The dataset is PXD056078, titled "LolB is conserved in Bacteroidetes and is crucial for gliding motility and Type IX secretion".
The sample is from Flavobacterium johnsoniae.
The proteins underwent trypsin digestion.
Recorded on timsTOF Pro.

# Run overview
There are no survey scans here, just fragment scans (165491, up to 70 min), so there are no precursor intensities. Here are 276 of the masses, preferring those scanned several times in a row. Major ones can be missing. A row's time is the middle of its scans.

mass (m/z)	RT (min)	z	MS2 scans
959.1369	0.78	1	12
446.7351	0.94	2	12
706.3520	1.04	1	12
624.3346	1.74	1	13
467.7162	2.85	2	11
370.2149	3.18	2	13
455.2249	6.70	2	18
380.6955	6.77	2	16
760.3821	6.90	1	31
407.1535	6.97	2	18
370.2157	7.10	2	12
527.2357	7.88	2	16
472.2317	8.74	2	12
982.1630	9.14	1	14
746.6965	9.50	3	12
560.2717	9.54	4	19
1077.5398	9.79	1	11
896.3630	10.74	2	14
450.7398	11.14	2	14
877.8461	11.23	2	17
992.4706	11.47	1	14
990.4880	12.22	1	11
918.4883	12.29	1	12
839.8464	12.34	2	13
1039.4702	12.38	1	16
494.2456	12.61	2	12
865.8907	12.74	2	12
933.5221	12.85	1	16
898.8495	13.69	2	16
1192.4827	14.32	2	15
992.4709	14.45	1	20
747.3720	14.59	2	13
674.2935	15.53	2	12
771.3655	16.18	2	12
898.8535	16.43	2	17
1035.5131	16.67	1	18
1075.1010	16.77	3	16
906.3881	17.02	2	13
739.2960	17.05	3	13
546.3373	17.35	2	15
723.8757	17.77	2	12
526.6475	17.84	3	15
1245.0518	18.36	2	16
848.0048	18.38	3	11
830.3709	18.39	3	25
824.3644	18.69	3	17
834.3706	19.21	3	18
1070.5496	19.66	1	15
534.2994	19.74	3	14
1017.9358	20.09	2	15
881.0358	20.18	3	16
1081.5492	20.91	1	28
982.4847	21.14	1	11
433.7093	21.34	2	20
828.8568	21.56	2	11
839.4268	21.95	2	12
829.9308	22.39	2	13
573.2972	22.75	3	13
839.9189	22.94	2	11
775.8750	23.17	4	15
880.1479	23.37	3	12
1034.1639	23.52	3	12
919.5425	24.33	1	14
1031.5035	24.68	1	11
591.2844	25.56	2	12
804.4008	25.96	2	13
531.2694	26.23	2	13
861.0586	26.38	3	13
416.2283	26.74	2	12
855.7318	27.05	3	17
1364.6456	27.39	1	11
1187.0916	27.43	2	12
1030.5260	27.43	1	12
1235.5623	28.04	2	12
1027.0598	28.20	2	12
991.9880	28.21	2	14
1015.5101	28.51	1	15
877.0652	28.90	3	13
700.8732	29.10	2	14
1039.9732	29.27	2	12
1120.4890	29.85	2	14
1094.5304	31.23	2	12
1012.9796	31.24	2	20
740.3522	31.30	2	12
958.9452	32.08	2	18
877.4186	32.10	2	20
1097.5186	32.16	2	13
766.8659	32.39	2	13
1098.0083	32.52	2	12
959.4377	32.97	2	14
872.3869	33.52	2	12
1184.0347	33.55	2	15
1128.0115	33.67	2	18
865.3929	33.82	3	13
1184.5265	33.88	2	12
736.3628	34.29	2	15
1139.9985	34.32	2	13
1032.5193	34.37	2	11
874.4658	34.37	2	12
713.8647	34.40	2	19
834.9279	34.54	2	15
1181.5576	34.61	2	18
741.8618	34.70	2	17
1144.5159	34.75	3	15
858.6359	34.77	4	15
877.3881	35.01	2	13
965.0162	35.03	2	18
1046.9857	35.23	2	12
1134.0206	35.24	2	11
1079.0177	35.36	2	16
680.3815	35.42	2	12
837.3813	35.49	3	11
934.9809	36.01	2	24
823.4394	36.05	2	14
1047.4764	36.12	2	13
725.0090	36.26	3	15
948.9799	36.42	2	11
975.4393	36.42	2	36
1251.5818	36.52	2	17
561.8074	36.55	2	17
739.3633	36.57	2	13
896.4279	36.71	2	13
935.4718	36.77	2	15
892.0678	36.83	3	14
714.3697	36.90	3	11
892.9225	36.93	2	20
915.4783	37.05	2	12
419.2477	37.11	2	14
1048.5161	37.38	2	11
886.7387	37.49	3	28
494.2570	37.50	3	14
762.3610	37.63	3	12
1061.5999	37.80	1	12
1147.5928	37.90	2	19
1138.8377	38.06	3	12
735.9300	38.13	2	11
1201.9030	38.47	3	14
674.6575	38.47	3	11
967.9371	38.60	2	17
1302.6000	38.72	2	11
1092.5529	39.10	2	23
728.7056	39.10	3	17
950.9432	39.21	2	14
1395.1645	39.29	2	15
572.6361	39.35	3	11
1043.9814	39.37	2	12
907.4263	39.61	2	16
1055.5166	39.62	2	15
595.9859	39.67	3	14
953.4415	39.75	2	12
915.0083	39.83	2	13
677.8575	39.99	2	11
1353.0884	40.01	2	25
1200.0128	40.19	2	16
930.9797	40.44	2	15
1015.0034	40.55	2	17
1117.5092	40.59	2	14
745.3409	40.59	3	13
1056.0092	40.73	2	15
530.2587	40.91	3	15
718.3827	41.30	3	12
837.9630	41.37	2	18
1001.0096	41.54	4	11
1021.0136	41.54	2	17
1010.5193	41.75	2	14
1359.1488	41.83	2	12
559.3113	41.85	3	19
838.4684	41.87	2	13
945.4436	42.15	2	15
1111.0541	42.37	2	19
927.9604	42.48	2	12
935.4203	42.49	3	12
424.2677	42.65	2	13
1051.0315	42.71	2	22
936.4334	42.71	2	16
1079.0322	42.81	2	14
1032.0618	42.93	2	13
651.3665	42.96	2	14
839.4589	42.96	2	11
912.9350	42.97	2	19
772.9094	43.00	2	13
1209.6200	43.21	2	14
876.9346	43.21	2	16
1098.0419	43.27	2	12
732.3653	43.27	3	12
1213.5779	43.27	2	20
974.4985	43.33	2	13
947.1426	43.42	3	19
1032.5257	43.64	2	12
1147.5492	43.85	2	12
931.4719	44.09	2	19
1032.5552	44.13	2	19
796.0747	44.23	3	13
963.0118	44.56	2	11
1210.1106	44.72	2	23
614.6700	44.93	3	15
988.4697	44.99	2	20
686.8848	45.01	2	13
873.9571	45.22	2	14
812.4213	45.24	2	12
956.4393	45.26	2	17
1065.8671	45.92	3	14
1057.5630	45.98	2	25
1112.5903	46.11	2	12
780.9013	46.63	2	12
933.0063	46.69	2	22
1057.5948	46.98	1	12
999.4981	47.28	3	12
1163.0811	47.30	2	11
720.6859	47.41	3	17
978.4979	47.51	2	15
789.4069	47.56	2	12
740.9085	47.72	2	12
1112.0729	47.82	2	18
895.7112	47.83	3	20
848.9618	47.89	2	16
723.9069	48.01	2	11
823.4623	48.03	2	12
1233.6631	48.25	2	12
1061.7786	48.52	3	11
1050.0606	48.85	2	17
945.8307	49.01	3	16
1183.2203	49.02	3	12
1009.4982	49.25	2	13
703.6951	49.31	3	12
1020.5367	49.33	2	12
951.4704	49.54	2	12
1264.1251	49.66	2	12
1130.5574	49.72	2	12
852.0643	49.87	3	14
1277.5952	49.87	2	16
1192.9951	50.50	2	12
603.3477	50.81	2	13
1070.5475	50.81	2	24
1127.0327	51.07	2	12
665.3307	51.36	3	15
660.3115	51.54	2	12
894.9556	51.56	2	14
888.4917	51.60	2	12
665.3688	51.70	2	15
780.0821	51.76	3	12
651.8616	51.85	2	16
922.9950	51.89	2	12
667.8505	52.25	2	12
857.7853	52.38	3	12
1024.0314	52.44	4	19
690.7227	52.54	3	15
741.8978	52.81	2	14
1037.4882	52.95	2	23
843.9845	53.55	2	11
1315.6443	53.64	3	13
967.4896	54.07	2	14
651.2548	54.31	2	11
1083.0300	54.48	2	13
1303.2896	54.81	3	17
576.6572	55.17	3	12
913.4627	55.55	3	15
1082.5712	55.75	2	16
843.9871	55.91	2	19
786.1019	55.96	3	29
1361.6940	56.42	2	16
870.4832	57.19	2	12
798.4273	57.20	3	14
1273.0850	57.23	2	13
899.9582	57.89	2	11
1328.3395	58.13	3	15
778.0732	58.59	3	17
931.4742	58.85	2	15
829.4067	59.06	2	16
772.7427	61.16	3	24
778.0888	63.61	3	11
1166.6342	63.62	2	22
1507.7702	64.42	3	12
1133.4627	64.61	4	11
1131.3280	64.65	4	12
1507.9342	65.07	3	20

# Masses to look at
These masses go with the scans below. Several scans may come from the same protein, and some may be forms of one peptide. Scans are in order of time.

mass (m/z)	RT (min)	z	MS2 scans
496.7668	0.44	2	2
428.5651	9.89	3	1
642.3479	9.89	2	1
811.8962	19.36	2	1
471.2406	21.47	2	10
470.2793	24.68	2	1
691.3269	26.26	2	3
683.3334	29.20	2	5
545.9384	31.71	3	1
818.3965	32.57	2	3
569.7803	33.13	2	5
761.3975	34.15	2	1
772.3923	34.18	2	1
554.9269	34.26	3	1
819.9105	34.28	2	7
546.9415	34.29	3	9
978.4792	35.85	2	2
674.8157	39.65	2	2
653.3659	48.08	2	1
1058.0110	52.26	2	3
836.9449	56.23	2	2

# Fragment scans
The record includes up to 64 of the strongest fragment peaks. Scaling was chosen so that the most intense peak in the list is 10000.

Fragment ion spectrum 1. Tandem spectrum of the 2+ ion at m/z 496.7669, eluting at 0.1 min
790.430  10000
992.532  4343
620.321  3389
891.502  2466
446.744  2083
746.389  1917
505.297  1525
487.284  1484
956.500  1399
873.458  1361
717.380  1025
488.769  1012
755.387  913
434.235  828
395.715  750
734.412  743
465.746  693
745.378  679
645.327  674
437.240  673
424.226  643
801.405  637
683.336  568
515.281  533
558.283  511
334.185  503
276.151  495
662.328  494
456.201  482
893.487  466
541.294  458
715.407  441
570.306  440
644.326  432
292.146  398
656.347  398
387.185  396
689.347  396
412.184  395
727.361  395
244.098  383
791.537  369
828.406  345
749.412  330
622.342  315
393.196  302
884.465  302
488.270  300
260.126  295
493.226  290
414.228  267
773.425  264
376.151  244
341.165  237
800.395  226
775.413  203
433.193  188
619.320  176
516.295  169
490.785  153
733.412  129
Identified fragments: y2 at 276.15; y4 at 505.30; y5 at 620.32; y6 at 733.41; y7 at 790.43; y7^2+ at 395.72; b3 at 260.13; b7 at 717.38; y4-H2O at 487.28; y4-NH3 at 488.27; y6-H2O at 715.41; y8-H2O at 873.46; y8-H2O^2+ at 437.24; b8-H2O at 828.41; int(TGID) at 387.19
First choice: TTGIDKTEK
Match probability: 80%
Other candidates: TTGLDKTEK, 15%

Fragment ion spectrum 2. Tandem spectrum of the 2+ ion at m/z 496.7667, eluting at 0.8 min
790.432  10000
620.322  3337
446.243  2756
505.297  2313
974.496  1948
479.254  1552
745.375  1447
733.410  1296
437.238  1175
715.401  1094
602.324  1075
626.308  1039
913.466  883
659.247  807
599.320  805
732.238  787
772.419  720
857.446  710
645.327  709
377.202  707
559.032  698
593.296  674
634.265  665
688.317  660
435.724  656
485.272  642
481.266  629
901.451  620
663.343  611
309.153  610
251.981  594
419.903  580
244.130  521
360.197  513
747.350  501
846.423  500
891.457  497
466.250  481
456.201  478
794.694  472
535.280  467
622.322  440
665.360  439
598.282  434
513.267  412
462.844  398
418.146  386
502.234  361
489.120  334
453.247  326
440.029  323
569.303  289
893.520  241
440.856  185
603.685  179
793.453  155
Identified fragments: y3 at 377.20; y4 at 505.30; y5 at 620.32; y6 at 733.41; y7 at 790.43; y8^2+ at 446.24; b8 at 846.42; y5-H2O at 602.32; y6-H2O at 715.40; y7-H2O at 772.42; y8-H2O^2+ at 437.24; int(DK) at 244.13
First choice: TTGIDKTEK
Match probability: 80%
Other candidates: TTGLDKTEK, 15%

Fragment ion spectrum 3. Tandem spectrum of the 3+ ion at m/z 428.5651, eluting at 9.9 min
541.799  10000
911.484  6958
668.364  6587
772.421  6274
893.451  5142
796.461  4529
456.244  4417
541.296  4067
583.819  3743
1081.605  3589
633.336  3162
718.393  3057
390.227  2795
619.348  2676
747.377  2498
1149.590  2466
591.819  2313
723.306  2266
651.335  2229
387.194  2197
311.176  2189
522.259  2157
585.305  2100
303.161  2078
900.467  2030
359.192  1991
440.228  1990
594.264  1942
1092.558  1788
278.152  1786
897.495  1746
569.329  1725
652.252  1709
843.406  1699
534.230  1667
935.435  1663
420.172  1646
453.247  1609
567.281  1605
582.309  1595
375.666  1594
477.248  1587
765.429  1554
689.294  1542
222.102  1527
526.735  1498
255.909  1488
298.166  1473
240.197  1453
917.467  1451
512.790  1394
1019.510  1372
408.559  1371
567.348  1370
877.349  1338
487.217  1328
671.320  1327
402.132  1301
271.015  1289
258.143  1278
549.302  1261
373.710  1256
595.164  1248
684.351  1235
Identified fragments: y5 at 668.36; y6 at 796.46; y7 at 911.48; y7^2+ at 456.24; y8^2+ at 512.79; y9 at 1081.61; y9^2+ at 541.30; y10^2+ at 591.82; b7^2+ at 359.19; y4-H2O at 549.30; y5-NH3 at 651.34; int(TEKY) at 522.26
First choice: TTGIDKTEKYK
Match probability: 80%
Other candidates: TTGLDKTEKYK, 15%

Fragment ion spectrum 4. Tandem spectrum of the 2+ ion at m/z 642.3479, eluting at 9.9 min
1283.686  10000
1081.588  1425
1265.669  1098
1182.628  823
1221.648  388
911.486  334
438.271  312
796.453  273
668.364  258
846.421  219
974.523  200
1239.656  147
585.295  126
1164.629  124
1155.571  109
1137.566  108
Identified fragments: y3 at 438.27; y5 at 668.36; y6 at 796.45; y7 at 911.49; y9 at 1081.59; y10 at 1182.63; b8 at 846.42; b9 at 974.52; b10 at 1137.57; y10-H2O at 1164.63; p at 1283.69
First choice: TTGIDKTEKYK
Match probability: 80%
Other candidates: TTGLDKTEKYK, 15%

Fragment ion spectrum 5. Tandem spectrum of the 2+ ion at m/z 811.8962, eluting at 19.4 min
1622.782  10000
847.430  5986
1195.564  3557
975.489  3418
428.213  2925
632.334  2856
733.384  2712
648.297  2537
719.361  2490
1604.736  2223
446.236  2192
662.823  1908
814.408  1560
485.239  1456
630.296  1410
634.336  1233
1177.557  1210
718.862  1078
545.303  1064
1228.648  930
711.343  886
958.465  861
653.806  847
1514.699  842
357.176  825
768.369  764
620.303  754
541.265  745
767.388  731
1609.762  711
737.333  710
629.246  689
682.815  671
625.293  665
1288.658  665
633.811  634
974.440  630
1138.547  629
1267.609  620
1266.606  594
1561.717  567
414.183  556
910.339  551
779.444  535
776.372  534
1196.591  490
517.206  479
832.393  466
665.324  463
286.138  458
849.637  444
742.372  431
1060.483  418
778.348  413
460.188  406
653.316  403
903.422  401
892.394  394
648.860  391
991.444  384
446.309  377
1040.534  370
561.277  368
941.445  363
Identified fragments: y4 at 446.24; y5 at 545.30; y6 at 632.33; y7 at 733.38; y8 at 847.43; y9 at 975.49; y10 at 1138.55; y11 at 1195.56; y12 at 1266.61; y12^2+ at 633.81; y14^2+ at 718.86; b4 at 357.18; b5 at 428.21; b6 at 485.24; b7 at 648.30; b8 at 776.37; b10 at 991.44; b12 at 1177.56; y9-NH3 at 958.47; y12-NH3^2+ at 625.29; y13-H2O^2+ at 653.32; y13-NH3^2+ at 653.81; b7-H2O at 630.30; b10-NH3 at 974.44; b11-H2O at 1060.48; a7 at 620.30; p at 1622.78; int(DLG) at 286.14; y12 13C at 1267.61
First choice: ADLGAGYQNTSVNNAK
Match probability: 99%

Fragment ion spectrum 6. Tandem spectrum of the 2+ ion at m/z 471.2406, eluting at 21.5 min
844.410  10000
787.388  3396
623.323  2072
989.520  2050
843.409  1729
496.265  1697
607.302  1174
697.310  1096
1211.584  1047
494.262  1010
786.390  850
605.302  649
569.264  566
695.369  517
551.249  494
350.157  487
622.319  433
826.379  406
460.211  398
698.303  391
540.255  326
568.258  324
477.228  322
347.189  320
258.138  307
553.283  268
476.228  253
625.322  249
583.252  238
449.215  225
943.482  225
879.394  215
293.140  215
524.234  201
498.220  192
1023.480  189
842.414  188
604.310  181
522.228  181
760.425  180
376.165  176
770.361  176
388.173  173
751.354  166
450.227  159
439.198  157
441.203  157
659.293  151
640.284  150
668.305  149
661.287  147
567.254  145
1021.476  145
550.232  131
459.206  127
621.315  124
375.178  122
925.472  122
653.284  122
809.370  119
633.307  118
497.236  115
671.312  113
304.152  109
Identified fragments: y3 at 347.19; y4 at 494.26; y5 at 622.32; y7 at 842.41; y4-NH3 at 477.23; y5-H2O at 604.31; y5-NH3 at 605.30
First choice: VGYQFAEK
Match probability: 90%

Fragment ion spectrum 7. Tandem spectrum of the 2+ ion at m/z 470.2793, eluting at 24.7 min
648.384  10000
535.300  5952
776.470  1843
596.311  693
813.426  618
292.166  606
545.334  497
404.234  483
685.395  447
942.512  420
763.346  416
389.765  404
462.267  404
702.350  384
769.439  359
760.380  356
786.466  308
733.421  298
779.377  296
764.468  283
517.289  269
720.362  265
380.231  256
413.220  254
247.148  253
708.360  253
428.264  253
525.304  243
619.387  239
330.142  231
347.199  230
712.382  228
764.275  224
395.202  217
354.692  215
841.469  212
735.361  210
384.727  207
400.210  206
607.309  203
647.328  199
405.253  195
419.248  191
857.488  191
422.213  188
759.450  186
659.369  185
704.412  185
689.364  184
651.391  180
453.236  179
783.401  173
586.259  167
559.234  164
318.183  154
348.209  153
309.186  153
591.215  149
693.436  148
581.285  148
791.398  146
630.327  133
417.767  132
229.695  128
Identified fragments: y5 at 535.30; y6 at 648.38; y7 at 776.47; b2 at 292.17; b3 at 405.25; b4 at 462.27; y3-NH3 at 404.23; y7-NH3 at 759.45; y7-NH3^2+ at 380.23
First choice: YKIGGFVR
Match probability: 90%

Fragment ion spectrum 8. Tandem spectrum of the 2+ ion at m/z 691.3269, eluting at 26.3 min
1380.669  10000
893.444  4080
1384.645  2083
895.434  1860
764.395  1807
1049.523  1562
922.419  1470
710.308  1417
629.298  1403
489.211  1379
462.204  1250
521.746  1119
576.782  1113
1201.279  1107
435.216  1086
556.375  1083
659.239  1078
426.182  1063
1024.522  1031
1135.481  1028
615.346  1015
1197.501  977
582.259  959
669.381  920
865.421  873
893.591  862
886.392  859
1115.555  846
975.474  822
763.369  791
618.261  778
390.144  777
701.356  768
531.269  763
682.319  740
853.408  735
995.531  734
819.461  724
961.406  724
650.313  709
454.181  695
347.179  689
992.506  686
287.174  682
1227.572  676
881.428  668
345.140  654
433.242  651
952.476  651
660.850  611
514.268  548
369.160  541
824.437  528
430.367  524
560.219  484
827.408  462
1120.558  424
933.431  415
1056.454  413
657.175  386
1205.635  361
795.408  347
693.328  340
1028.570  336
Identified fragments: y7 at 764.40; y8 at 893.44; y9 at 992.51; y10 at 1049.52; y11 at 1120.56; b4 at 390.14; b5 at 489.21; b6 at 618.26; y9-NH3 at 975.47; p-H2O^2+ at 682.32
First choice: C[Carbamidomethyl]TAGVEGSIM[Oxidation]NVK
Match probability: 90%

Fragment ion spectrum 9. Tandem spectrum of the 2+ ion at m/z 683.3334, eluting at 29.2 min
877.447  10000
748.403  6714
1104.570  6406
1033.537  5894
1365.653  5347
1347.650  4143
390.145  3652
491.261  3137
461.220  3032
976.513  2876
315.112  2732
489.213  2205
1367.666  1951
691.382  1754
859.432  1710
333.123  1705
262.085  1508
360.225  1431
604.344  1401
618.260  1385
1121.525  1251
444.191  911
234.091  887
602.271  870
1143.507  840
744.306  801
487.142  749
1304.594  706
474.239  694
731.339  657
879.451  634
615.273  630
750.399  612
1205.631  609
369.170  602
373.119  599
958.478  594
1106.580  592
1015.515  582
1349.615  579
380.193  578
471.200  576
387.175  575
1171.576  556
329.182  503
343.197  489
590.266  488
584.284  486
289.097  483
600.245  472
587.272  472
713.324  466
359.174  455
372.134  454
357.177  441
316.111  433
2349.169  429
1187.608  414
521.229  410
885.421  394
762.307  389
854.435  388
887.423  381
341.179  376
Against scan 8, the neutral mass is about 15.99 Da lighter. The peaks in common include that scan's b4, b5 and b6. Moved by the same mass: that scan's y7 to 748.40, y8 to 877.45, y9 to 976.51, y10 to 1033.54, y11 to 1104.57.
Identified fragments: y3 at 360.23; y4 at 491.26; y5 at 604.34; y6 at 691.38; y7 at 748.40; y8 at 877.45; y9 at 976.51; y10 at 1033.54; y11 at 1104.57; y12 at 1205.63; b2 at 262.09; b3 at 333.12; b4 at 390.15; b5 at 489.21; b6 at 618.26; b8 at 762.31; y3-NH3 at 343.20; y4-NH3 at 474.24; y8-H2O at 859.43; y10-H2O at 1015.52; y12-H2O at 1187.61; b3-H2O at 315.11; b4-H2O at 372.13; b5-H2O at 471.20; b6-H2O at 600.25; b8-H2O at 744.31; a2 at 234.09; a5 at 461.22; p at 1365.65; int(TAGV) at 329.18; int(AGVE) at 357.18; int(IMN) at 359.17
First choice: C[Carbamidomethyl]TAGVEGSIMNVK
Match probability: 99%

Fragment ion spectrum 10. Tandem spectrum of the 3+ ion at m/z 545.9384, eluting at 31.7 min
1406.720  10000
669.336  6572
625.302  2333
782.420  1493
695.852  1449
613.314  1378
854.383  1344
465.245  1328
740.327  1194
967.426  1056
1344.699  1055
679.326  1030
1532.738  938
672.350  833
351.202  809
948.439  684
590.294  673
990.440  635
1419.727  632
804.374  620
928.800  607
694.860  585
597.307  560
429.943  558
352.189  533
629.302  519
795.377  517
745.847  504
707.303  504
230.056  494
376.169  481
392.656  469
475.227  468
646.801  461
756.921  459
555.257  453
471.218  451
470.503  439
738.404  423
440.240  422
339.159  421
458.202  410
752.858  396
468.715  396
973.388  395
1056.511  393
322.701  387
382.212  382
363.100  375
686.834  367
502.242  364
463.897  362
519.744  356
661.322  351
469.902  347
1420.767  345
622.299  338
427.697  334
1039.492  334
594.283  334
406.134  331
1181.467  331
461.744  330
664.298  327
Identified fragments: y3 at 351.20; y4 at 465.25; y6 at 669.34; y7 at 782.42; y12 at 1406.72; b6 at 740.33; b7 at 854.38; b7^2+ at 427.70; y12-H2O^2+ at 694.86; y13-NH3^2+ at 752.86; b8-H2O^2+ at 475.23; int(PRQEN) at 625.30
First choice: NDPRQENLGFNFGK
Match probability: 90%

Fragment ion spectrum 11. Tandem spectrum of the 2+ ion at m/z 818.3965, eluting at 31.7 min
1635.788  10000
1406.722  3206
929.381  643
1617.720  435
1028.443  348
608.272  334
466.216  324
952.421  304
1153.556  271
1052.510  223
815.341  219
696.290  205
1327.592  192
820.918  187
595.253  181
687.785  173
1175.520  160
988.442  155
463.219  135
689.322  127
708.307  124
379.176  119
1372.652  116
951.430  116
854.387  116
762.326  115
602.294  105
Identified fragments: y10 at 1153.56; y12 at 1406.72; b7 at 854.39; b12-NH3^2+ at 708.31; p at 1635.79
First choice: NDPRQENLGFNFGK
Match probability: 60%

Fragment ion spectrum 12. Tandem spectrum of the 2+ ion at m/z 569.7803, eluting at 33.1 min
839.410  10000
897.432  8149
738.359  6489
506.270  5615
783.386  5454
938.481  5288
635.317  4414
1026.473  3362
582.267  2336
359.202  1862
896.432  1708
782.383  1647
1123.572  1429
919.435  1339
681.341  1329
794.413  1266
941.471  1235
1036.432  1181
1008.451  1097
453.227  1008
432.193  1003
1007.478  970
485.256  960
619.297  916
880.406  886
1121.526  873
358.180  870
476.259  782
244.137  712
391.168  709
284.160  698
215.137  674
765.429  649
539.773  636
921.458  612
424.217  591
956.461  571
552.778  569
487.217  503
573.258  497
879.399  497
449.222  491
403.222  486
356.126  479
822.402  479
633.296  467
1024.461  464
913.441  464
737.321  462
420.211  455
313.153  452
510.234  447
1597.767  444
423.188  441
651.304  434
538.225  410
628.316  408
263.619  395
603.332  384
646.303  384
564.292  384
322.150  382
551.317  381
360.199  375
Identified fragments: y3 at 359.20; y4 at 506.27; y5 at 635.32; y6 at 782.38; y7 at 896.43; b5 at 633.30; y7-NH3 at 879.40; y8-H2O at 1007.48; y8-NH3 at 1008.45; b4-NH3 at 487.22; a2 at 215.14
First choice: LENFEFSPR
Match probability: 99%

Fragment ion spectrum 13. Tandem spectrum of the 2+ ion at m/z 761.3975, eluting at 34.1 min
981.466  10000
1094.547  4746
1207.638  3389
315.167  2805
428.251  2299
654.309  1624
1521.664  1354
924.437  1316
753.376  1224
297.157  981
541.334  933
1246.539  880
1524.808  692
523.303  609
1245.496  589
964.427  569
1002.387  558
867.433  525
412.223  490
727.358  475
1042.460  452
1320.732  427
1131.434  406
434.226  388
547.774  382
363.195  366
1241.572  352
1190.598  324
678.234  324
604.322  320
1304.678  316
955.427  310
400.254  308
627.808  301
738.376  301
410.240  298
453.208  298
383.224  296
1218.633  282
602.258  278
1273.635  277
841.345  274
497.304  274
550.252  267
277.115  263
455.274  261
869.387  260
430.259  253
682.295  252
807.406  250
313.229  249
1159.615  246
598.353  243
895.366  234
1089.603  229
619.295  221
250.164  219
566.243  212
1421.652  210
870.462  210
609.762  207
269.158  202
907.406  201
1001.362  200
Identified fragments: y4 at 434.23; y6 at 654.31; y7 at 753.38; y8 at 867.43; y9 at 924.44; y10 at 981.47; y11 at 1094.55; y11^2+ at 547.77; y12 at 1207.64; y12^2+ at 604.32; y13 at 1320.73; b3 at 315.17; b4 at 428.25; b5 at 541.33; b6 at 598.35; b12 at 1159.62; y9-NH3 at 907.41; y10-NH3 at 964.43; y12-NH3 at 1190.60; b3-H2O at 297.16; b4-H2O at 410.24; a4 at 400.25
First choice: NSILLGGNVGYASEK
Match probability: 99%

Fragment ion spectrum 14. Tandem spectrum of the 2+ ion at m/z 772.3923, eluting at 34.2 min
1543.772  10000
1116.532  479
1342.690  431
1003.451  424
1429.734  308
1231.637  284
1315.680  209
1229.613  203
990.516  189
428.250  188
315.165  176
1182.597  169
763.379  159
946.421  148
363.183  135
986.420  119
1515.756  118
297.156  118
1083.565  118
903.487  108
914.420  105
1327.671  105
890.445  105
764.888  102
Identified fragments: y9 at 946.42; y10 at 1003.45; y11 at 1116.53; y12 at 1229.61; y13 at 1342.69; y14 at 1429.73; b3 at 315.17; b4 at 428.25; y10-NH3 at 986.42; b3-H2O at 297.16; p-H2O^2+ at 763.38; p at 1543.77
First choice: NSILLGGNVGYASEK with a sodium ion in place of a proton (+21.982 Da) (unlocalised)
Match probability: 40%

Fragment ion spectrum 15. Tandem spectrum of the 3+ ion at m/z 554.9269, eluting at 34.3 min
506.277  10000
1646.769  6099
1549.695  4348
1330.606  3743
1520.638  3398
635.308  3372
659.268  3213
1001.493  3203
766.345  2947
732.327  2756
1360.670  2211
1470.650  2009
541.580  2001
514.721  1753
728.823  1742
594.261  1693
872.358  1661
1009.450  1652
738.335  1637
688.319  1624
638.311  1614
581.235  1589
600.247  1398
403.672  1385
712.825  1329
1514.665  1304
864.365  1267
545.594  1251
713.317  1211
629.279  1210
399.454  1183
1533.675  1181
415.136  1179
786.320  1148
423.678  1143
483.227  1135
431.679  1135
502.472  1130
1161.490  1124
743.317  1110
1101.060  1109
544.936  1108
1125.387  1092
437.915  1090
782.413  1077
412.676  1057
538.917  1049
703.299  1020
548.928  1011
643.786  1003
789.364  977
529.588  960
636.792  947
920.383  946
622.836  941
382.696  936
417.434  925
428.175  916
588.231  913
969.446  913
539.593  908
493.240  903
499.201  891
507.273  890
Identified fragments: y4 at 506.28; y5 at 659.27; y6^2+ at 403.67; y7 at 920.38; y13 at 1549.70; y10-H2O^2+ at 636.79; y12-NH3^2+ at 738.34; y13-H2O^2+ at 766.35; b11-H2O^2+ at 643.79; b13-H2O at 1470.65; p-H2O^3+ at 548.93
First choice: LGDSKLENFEFSPR with an aluminium ion in place of three protons (+23.958 Da); the site is not settled
Match probability: 40%

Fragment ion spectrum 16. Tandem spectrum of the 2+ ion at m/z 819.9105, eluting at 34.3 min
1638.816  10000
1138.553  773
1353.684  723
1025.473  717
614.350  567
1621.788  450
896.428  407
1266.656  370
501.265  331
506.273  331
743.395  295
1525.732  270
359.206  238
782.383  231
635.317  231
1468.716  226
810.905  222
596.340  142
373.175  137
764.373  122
Against scan 12, the neutral mass is about 500.26 Da heavier. Recurring here: scan 12's y3, y4, y5, y6 and y7.
Identified fragments: y3 at 359.21; y4 at 506.27; y5 at 635.32; y6 at 782.38; y7 at 896.43; y8 at 1025.47; y9 at 1138.55; y10 at 1266.66; y11 at 1353.68; y12 at 1468.72; y13 at 1525.73; b4 at 373.18; b5 at 501.27; b6 at 614.35; b7 at 743.40; y6-H2O at 764.37; b6-H2O at 596.34; p-H2O^2+ at 810.91; p at 1638.82
First choice: LGDSKLENFEFSPR
Match probability: 99%

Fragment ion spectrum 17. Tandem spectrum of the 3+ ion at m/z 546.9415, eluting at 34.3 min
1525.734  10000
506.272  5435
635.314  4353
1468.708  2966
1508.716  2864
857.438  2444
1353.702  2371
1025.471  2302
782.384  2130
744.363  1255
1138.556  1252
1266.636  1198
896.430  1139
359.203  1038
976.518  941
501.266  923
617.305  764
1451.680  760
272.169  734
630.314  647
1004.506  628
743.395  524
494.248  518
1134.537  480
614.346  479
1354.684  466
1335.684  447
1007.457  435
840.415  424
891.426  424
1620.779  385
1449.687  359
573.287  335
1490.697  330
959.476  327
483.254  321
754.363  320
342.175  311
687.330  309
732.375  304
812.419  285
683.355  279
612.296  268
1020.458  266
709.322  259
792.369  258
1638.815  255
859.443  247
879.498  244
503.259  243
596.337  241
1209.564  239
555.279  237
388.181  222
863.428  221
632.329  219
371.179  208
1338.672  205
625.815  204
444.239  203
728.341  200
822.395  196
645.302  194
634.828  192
The same neutral mass as scan 16, in a different charge state and at about the same time. The peaks in common include that scan's y5, y6, y7, y8, y9, y10, y12 and y13.
Identified fragments: y2 at 272.17; y3 at 359.20; y4 at 506.27; y5 at 635.31; y6 at 782.38; y7 at 896.43; y8 at 1025.47; y9 at 1138.56; y10 at 1266.64; y12 at 1468.71; y13 at 1525.73; b5 at 501.27; b6 at 614.35; b7 at 743.40; b8 at 857.44; b9 at 1004.51; y3-NH3 at 342.18; y5-H2O at 617.31; y8-H2O at 1007.46; y11-H2O at 1335.68; y12-NH3 at 1451.68; y13-NH3 at 1508.72; y13-H2O^2+ at 754.36; b5-H2O at 483.25; b6-H2O at 596.34; b8-NH3 at 840.42; b9-NH3^2+ at 494.25; p at 1638.82; int(GDSK) at 388.18
First choice: LGDSKLENFEFSPR
Match probability: 99%

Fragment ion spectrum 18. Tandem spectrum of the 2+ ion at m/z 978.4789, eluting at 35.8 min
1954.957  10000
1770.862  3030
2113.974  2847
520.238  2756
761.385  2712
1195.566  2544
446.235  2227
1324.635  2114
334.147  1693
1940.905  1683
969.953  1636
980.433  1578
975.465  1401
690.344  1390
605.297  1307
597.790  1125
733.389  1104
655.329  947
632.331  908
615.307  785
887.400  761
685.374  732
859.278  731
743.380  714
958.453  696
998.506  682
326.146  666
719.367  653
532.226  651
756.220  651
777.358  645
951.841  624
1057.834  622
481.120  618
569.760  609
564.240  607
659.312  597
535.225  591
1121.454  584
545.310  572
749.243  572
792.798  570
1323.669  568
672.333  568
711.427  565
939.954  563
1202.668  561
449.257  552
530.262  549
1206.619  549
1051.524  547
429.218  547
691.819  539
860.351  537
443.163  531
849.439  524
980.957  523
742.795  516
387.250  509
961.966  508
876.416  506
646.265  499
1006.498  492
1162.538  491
Compared with scan 5, this peptide measures about 333.17 Da heavier. Recurring here: that scan's y4, y5, y6, y7 and y11. Moved by the same mass: scan 5's b4 to 690.34 (b7 here), b5 to 761.39 (b8 here), b10 to 1324.64 (b13 here).
Identified fragments: y4 at 446.24; y5 at 545.31; y6 at 632.33; y7 at 733.39; y11 at 1195.57; b5 at 520.24; b7 at 690.34; b8 at 761.39; b13 at 1324.64; y9-NH3 at 958.45; y17-H2O^2+ at 876.42; b6-H2O at 615.31; b7-H2O at 672.33; b8-H2O at 743.38; p-NH3^2+ at 969.95
First choice: SVFADLGAGYQNTSVNNAK
Match probability: 90%

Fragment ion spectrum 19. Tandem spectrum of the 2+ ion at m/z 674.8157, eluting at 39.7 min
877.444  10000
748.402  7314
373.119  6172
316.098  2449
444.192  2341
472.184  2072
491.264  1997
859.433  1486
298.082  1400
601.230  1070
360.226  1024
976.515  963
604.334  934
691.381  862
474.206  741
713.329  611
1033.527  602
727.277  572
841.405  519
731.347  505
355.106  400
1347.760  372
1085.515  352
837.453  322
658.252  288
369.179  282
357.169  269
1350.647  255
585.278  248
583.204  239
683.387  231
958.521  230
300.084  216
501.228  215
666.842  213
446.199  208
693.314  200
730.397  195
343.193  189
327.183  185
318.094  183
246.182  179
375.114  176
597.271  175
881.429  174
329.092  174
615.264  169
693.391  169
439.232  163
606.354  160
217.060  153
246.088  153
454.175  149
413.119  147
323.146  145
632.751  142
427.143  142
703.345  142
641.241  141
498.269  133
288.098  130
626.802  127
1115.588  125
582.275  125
Compared with scan 9, the neutral mass is about 17.04 Da lighter. Recurring here: that scan's y3, y4, y6, y7, y8, y9 and y10. Moved by the same mass: that scan's b4 to 373.12, b5 to 472.18, b6 to 601.23.
Identified fragments: y2 at 246.18; y3 at 360.23; y4 at 491.26; y6 at 691.38; y7 at 748.40; y8 at 877.44; y8^2+ at 439.23; y9 at 976.52; y10 at 1033.53; b3 at 316.10; b4 at 373.12; b5 at 472.18; b6 at 601.23; b7 at 658.25; y3-NH3 at 343.19; y7-H2O at 730.40; y8-H2O at 859.43; y9-H2O at 958.52; b3-H2O at 298.08; b4-H2O at 355.11; b5-H2O at 454.18; b8-H2O at 727.28; a2 at 217.06; a3 at 288.10; a5 at 444.19
First choice: C[Pyro-carbamidomethyl]TAGVEGSIMNVK
Match probability: 70%

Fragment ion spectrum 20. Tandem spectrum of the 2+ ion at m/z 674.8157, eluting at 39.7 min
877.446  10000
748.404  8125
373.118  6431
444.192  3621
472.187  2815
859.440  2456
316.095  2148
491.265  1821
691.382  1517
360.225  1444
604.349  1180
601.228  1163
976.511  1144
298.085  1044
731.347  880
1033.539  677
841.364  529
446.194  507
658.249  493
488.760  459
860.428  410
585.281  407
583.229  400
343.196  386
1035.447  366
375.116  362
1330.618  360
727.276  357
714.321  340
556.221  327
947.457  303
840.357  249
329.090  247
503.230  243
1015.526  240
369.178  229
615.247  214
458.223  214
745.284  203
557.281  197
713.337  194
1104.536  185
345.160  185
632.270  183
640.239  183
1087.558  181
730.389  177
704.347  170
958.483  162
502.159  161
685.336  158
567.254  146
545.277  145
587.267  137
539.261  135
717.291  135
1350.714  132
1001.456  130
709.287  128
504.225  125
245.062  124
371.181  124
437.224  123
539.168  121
Compared with scan 9, the neutral mass is about 17.04 Da lighter. Shared peaks include that scan's y3, y4, y5, y6, y7, y8, y9 and y10. Moved by the same mass: that scan's b3 to 316.10, b4 to 373.12, b5 to 472.19, b6 to 601.23, b8 to 745.28.
Identified fragments: y3 at 360.23; y4 at 491.27; y5 at 604.35; y6 at 691.38; y7 at 748.40; y8 at 877.45; y9 at 976.51; y9^2+ at 488.76; y10 at 1033.54; b2 at 245.06; b3 at 316.10; b4 at 373.12; b5 at 472.19; b6 at 601.23; b7 at 658.25; b8 at 745.28; y3-NH3 at 343.20; y7-H2O at 730.39; y8-H2O at 859.44; y10-H2O at 1015.53; b3-H2O at 298.09; b7-H2O at 640.24; b8-H2O at 727.28; b9-H2O at 840.36; a5 at 444.19; a8 at 717.29; int(MNV) at 345.16
First choice: C[Pyro-carbamidomethyl]TAGVEGSIMNVK
Match probability: 75%

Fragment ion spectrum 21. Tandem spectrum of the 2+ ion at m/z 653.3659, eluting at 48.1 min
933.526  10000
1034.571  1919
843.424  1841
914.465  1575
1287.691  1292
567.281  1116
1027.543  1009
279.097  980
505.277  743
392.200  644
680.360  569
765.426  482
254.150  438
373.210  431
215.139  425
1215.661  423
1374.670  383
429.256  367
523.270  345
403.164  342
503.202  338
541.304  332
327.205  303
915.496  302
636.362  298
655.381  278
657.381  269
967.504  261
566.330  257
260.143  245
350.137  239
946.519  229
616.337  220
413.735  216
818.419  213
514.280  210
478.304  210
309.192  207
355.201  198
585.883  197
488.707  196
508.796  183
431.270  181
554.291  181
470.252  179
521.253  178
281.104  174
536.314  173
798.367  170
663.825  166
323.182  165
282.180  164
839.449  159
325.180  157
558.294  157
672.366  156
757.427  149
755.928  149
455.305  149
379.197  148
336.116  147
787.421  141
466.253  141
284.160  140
Identified fragments: y3 at 392.20; y4 at 505.28; y6 at 765.43; y8 at 933.53; y9 at 1034.57; b4 at 373.21; b5 at 470.25; b6 at 541.30; y2-H2O at 260.14; b3-H2O at 254.15; b4-H2O at 355.20; b7-H2O at 636.36; int(LT) at 215.14; int(PAL) at 282.18
First choice: ASLTPALFINMK
Match probability: 99%

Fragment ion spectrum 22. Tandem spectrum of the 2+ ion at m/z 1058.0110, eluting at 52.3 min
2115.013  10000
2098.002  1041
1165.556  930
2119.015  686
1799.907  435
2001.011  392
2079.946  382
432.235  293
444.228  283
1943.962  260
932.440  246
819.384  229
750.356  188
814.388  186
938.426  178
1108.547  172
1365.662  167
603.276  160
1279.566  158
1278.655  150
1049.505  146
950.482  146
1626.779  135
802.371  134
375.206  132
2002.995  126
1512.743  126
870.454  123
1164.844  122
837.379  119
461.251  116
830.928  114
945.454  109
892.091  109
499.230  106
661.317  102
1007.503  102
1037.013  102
Identified fragments: y6 at 661.32; y8 at 938.43; y10 at 1108.55; y11 at 1165.56; y12 at 1278.66; y13 at 1365.66; y14 at 1512.74; y15 at 1626.78; y16^2+ at 870.45; y18 at 1943.96; y19 at 2001.01; b7 at 750.36; b8 at 837.38; b9 at 950.48; b10 at 1007.50; b8-H2O at 819.38; p-NH3^2+ at 1049.51
First choice: NGFGLNFSIGGINYDNLDGK
Match probability: 99%

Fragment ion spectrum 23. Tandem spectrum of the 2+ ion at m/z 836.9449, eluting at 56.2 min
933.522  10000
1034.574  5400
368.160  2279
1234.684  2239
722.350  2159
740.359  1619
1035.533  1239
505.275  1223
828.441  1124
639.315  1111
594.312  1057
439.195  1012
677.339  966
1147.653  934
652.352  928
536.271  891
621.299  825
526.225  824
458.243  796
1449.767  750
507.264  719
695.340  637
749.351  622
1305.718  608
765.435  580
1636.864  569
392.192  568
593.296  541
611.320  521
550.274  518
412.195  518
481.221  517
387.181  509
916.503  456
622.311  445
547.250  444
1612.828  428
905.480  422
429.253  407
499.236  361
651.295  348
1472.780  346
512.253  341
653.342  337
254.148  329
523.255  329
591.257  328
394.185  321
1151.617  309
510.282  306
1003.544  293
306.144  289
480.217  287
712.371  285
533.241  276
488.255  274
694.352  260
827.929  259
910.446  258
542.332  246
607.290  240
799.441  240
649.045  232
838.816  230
Against scan 21, the neutral mass is about 367.16 Da heavier. The peaks in common include that scan's y3, y4, y6, y8 and y9. Moved by the same mass: that scan's b4 to 740.36 (b7 here).
Identified fragments: y3 at 392.19; y4 at 505.28; y5 at 652.35; y6 at 765.44; y8 at 933.52; y9 at 1034.57; y10 at 1147.65; y11 at 1234.68; y12 at 1305.72; b3 at 368.16; b4 at 439.20; b5 at 526.23; b6 at 639.32; b7 at 740.36; y4-NH3 at 488.26; y8-NH3 at 916.50; y14-H2O^2+ at 799.44; b6-H2O at 621.30; b7-H2O at 722.35; b10-H2O at 1003.54; a6 at 611.32; p-H2O^2+ at 827.93; p-NH3^2+ at 828.44; int(PALFI) at 542.33
First choice: GFYASLTPALFINMK
Match probability: 99%

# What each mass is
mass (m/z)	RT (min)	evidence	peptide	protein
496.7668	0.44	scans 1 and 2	TTGIDKTEK (I or L uncertain)	Outer membrane protein beta-barrel domain-containing protein (A5FMW9)
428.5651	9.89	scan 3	TTGIDKTEKYK (I or L uncertain)	Outer membrane protein beta-barrel domain-containing protein (A5FMW9)
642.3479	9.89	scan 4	TTGIDKTEKYK (I or L uncertain)	Outer membrane protein beta-barrel domain-containing protein (A5FMW9)
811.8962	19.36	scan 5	ADLGAGYQNTSVNNAK	Outer membrane protein beta-barrel domain-containing protein (A5FMW9)
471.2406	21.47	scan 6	VGYQFAEK	Outer membrane protein beta-barrel domain-containing protein (A5FMW9)
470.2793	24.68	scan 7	YKIGGFVR	Outer membrane protein beta-barrel domain-containing protein (A5FMW9)
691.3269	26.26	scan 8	C[Carbamidomethyl]TAGVEGSIM[Oxidation]NVK	Outer membrane protein beta-barrel domain-containing protein (A5FMW9)
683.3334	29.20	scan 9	C[Carbamidomethyl]TAGVEGSIMNVK	Outer membrane protein beta-barrel domain-containing protein (A5FMW9)
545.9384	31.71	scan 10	NDPRQENLGFNFGK	Outer membrane protein beta-barrel domain-containing protein (A5FMW9)
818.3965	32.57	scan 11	NDPRQENLGFNFGK (uncertain)	Outer membrane protein beta-barrel domain-containing protein (A5FMW9), if the peptide is right
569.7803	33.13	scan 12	LENFEFSPR	Outer membrane protein beta-barrel domain-containing protein (A5FMW9)
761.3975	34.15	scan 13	NSILLGGNVGYASEK	Outer membrane protein beta-barrel domain-containing protein (A5FMW9)
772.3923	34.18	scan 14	NSILLGGNVGYASEK + a sodium ion in place of a proton (+21.982 Da) (site open) (only a guess)	Outer membrane protein beta-barrel domain-containing protein (A5FMW9), if the peptide is right
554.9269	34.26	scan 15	LGDSKLENFEFSPR, carrying an aluminium ion in place of three protons (+23.958 Da) at an undetermined site (only a guess)	Outer membrane protein beta-barrel domain-containing protein (A5FMW9), if the peptide is right
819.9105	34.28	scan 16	LGDSKLENFEFSPR	Outer membrane protein beta-barrel domain-containing protein (A5FMW9)
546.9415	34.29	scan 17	LGDSKLENFEFSPR	Outer membrane protein beta-barrel domain-containing protein (A5FMW9)
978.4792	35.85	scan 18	SVFADLGAGYQNTSVNNAK	Outer membrane protein beta-barrel domain-containing protein (A5FMW9)
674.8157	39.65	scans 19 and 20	C[Pyro-carbamidomethyl]TAGVEGSIMNVK (uncertain)	Outer membrane protein beta-barrel domain-containing protein (A5FMW9), if the peptide is right
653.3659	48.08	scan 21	ASLTPALFINMK	Outer membrane protein beta-barrel domain-containing protein (A5FMW9)
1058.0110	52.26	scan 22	NGFGLNFSIGGINYDNLDGK	Outer membrane protein beta-barrel domain-containing protein (A5FMW9)
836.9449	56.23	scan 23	GFYASLTPALFINMK	Outer membrane protein beta-barrel domain-containing protein (A5FMW9)

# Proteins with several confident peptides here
- Scans 1, 2, 3, 4, 5, 6, 7, 8, 9, 10, 12, 13, 16, 17, 18, 21, 22 and 23: 14 peptides of Outer membrane protein beta-barrel domain-containing protein (Fjoh_0417, A5FMW9). These scans cover residues 21-87 and 97-164 of its 176 residues. Scans 11, 14, 15, 19 and 20 may belong here too.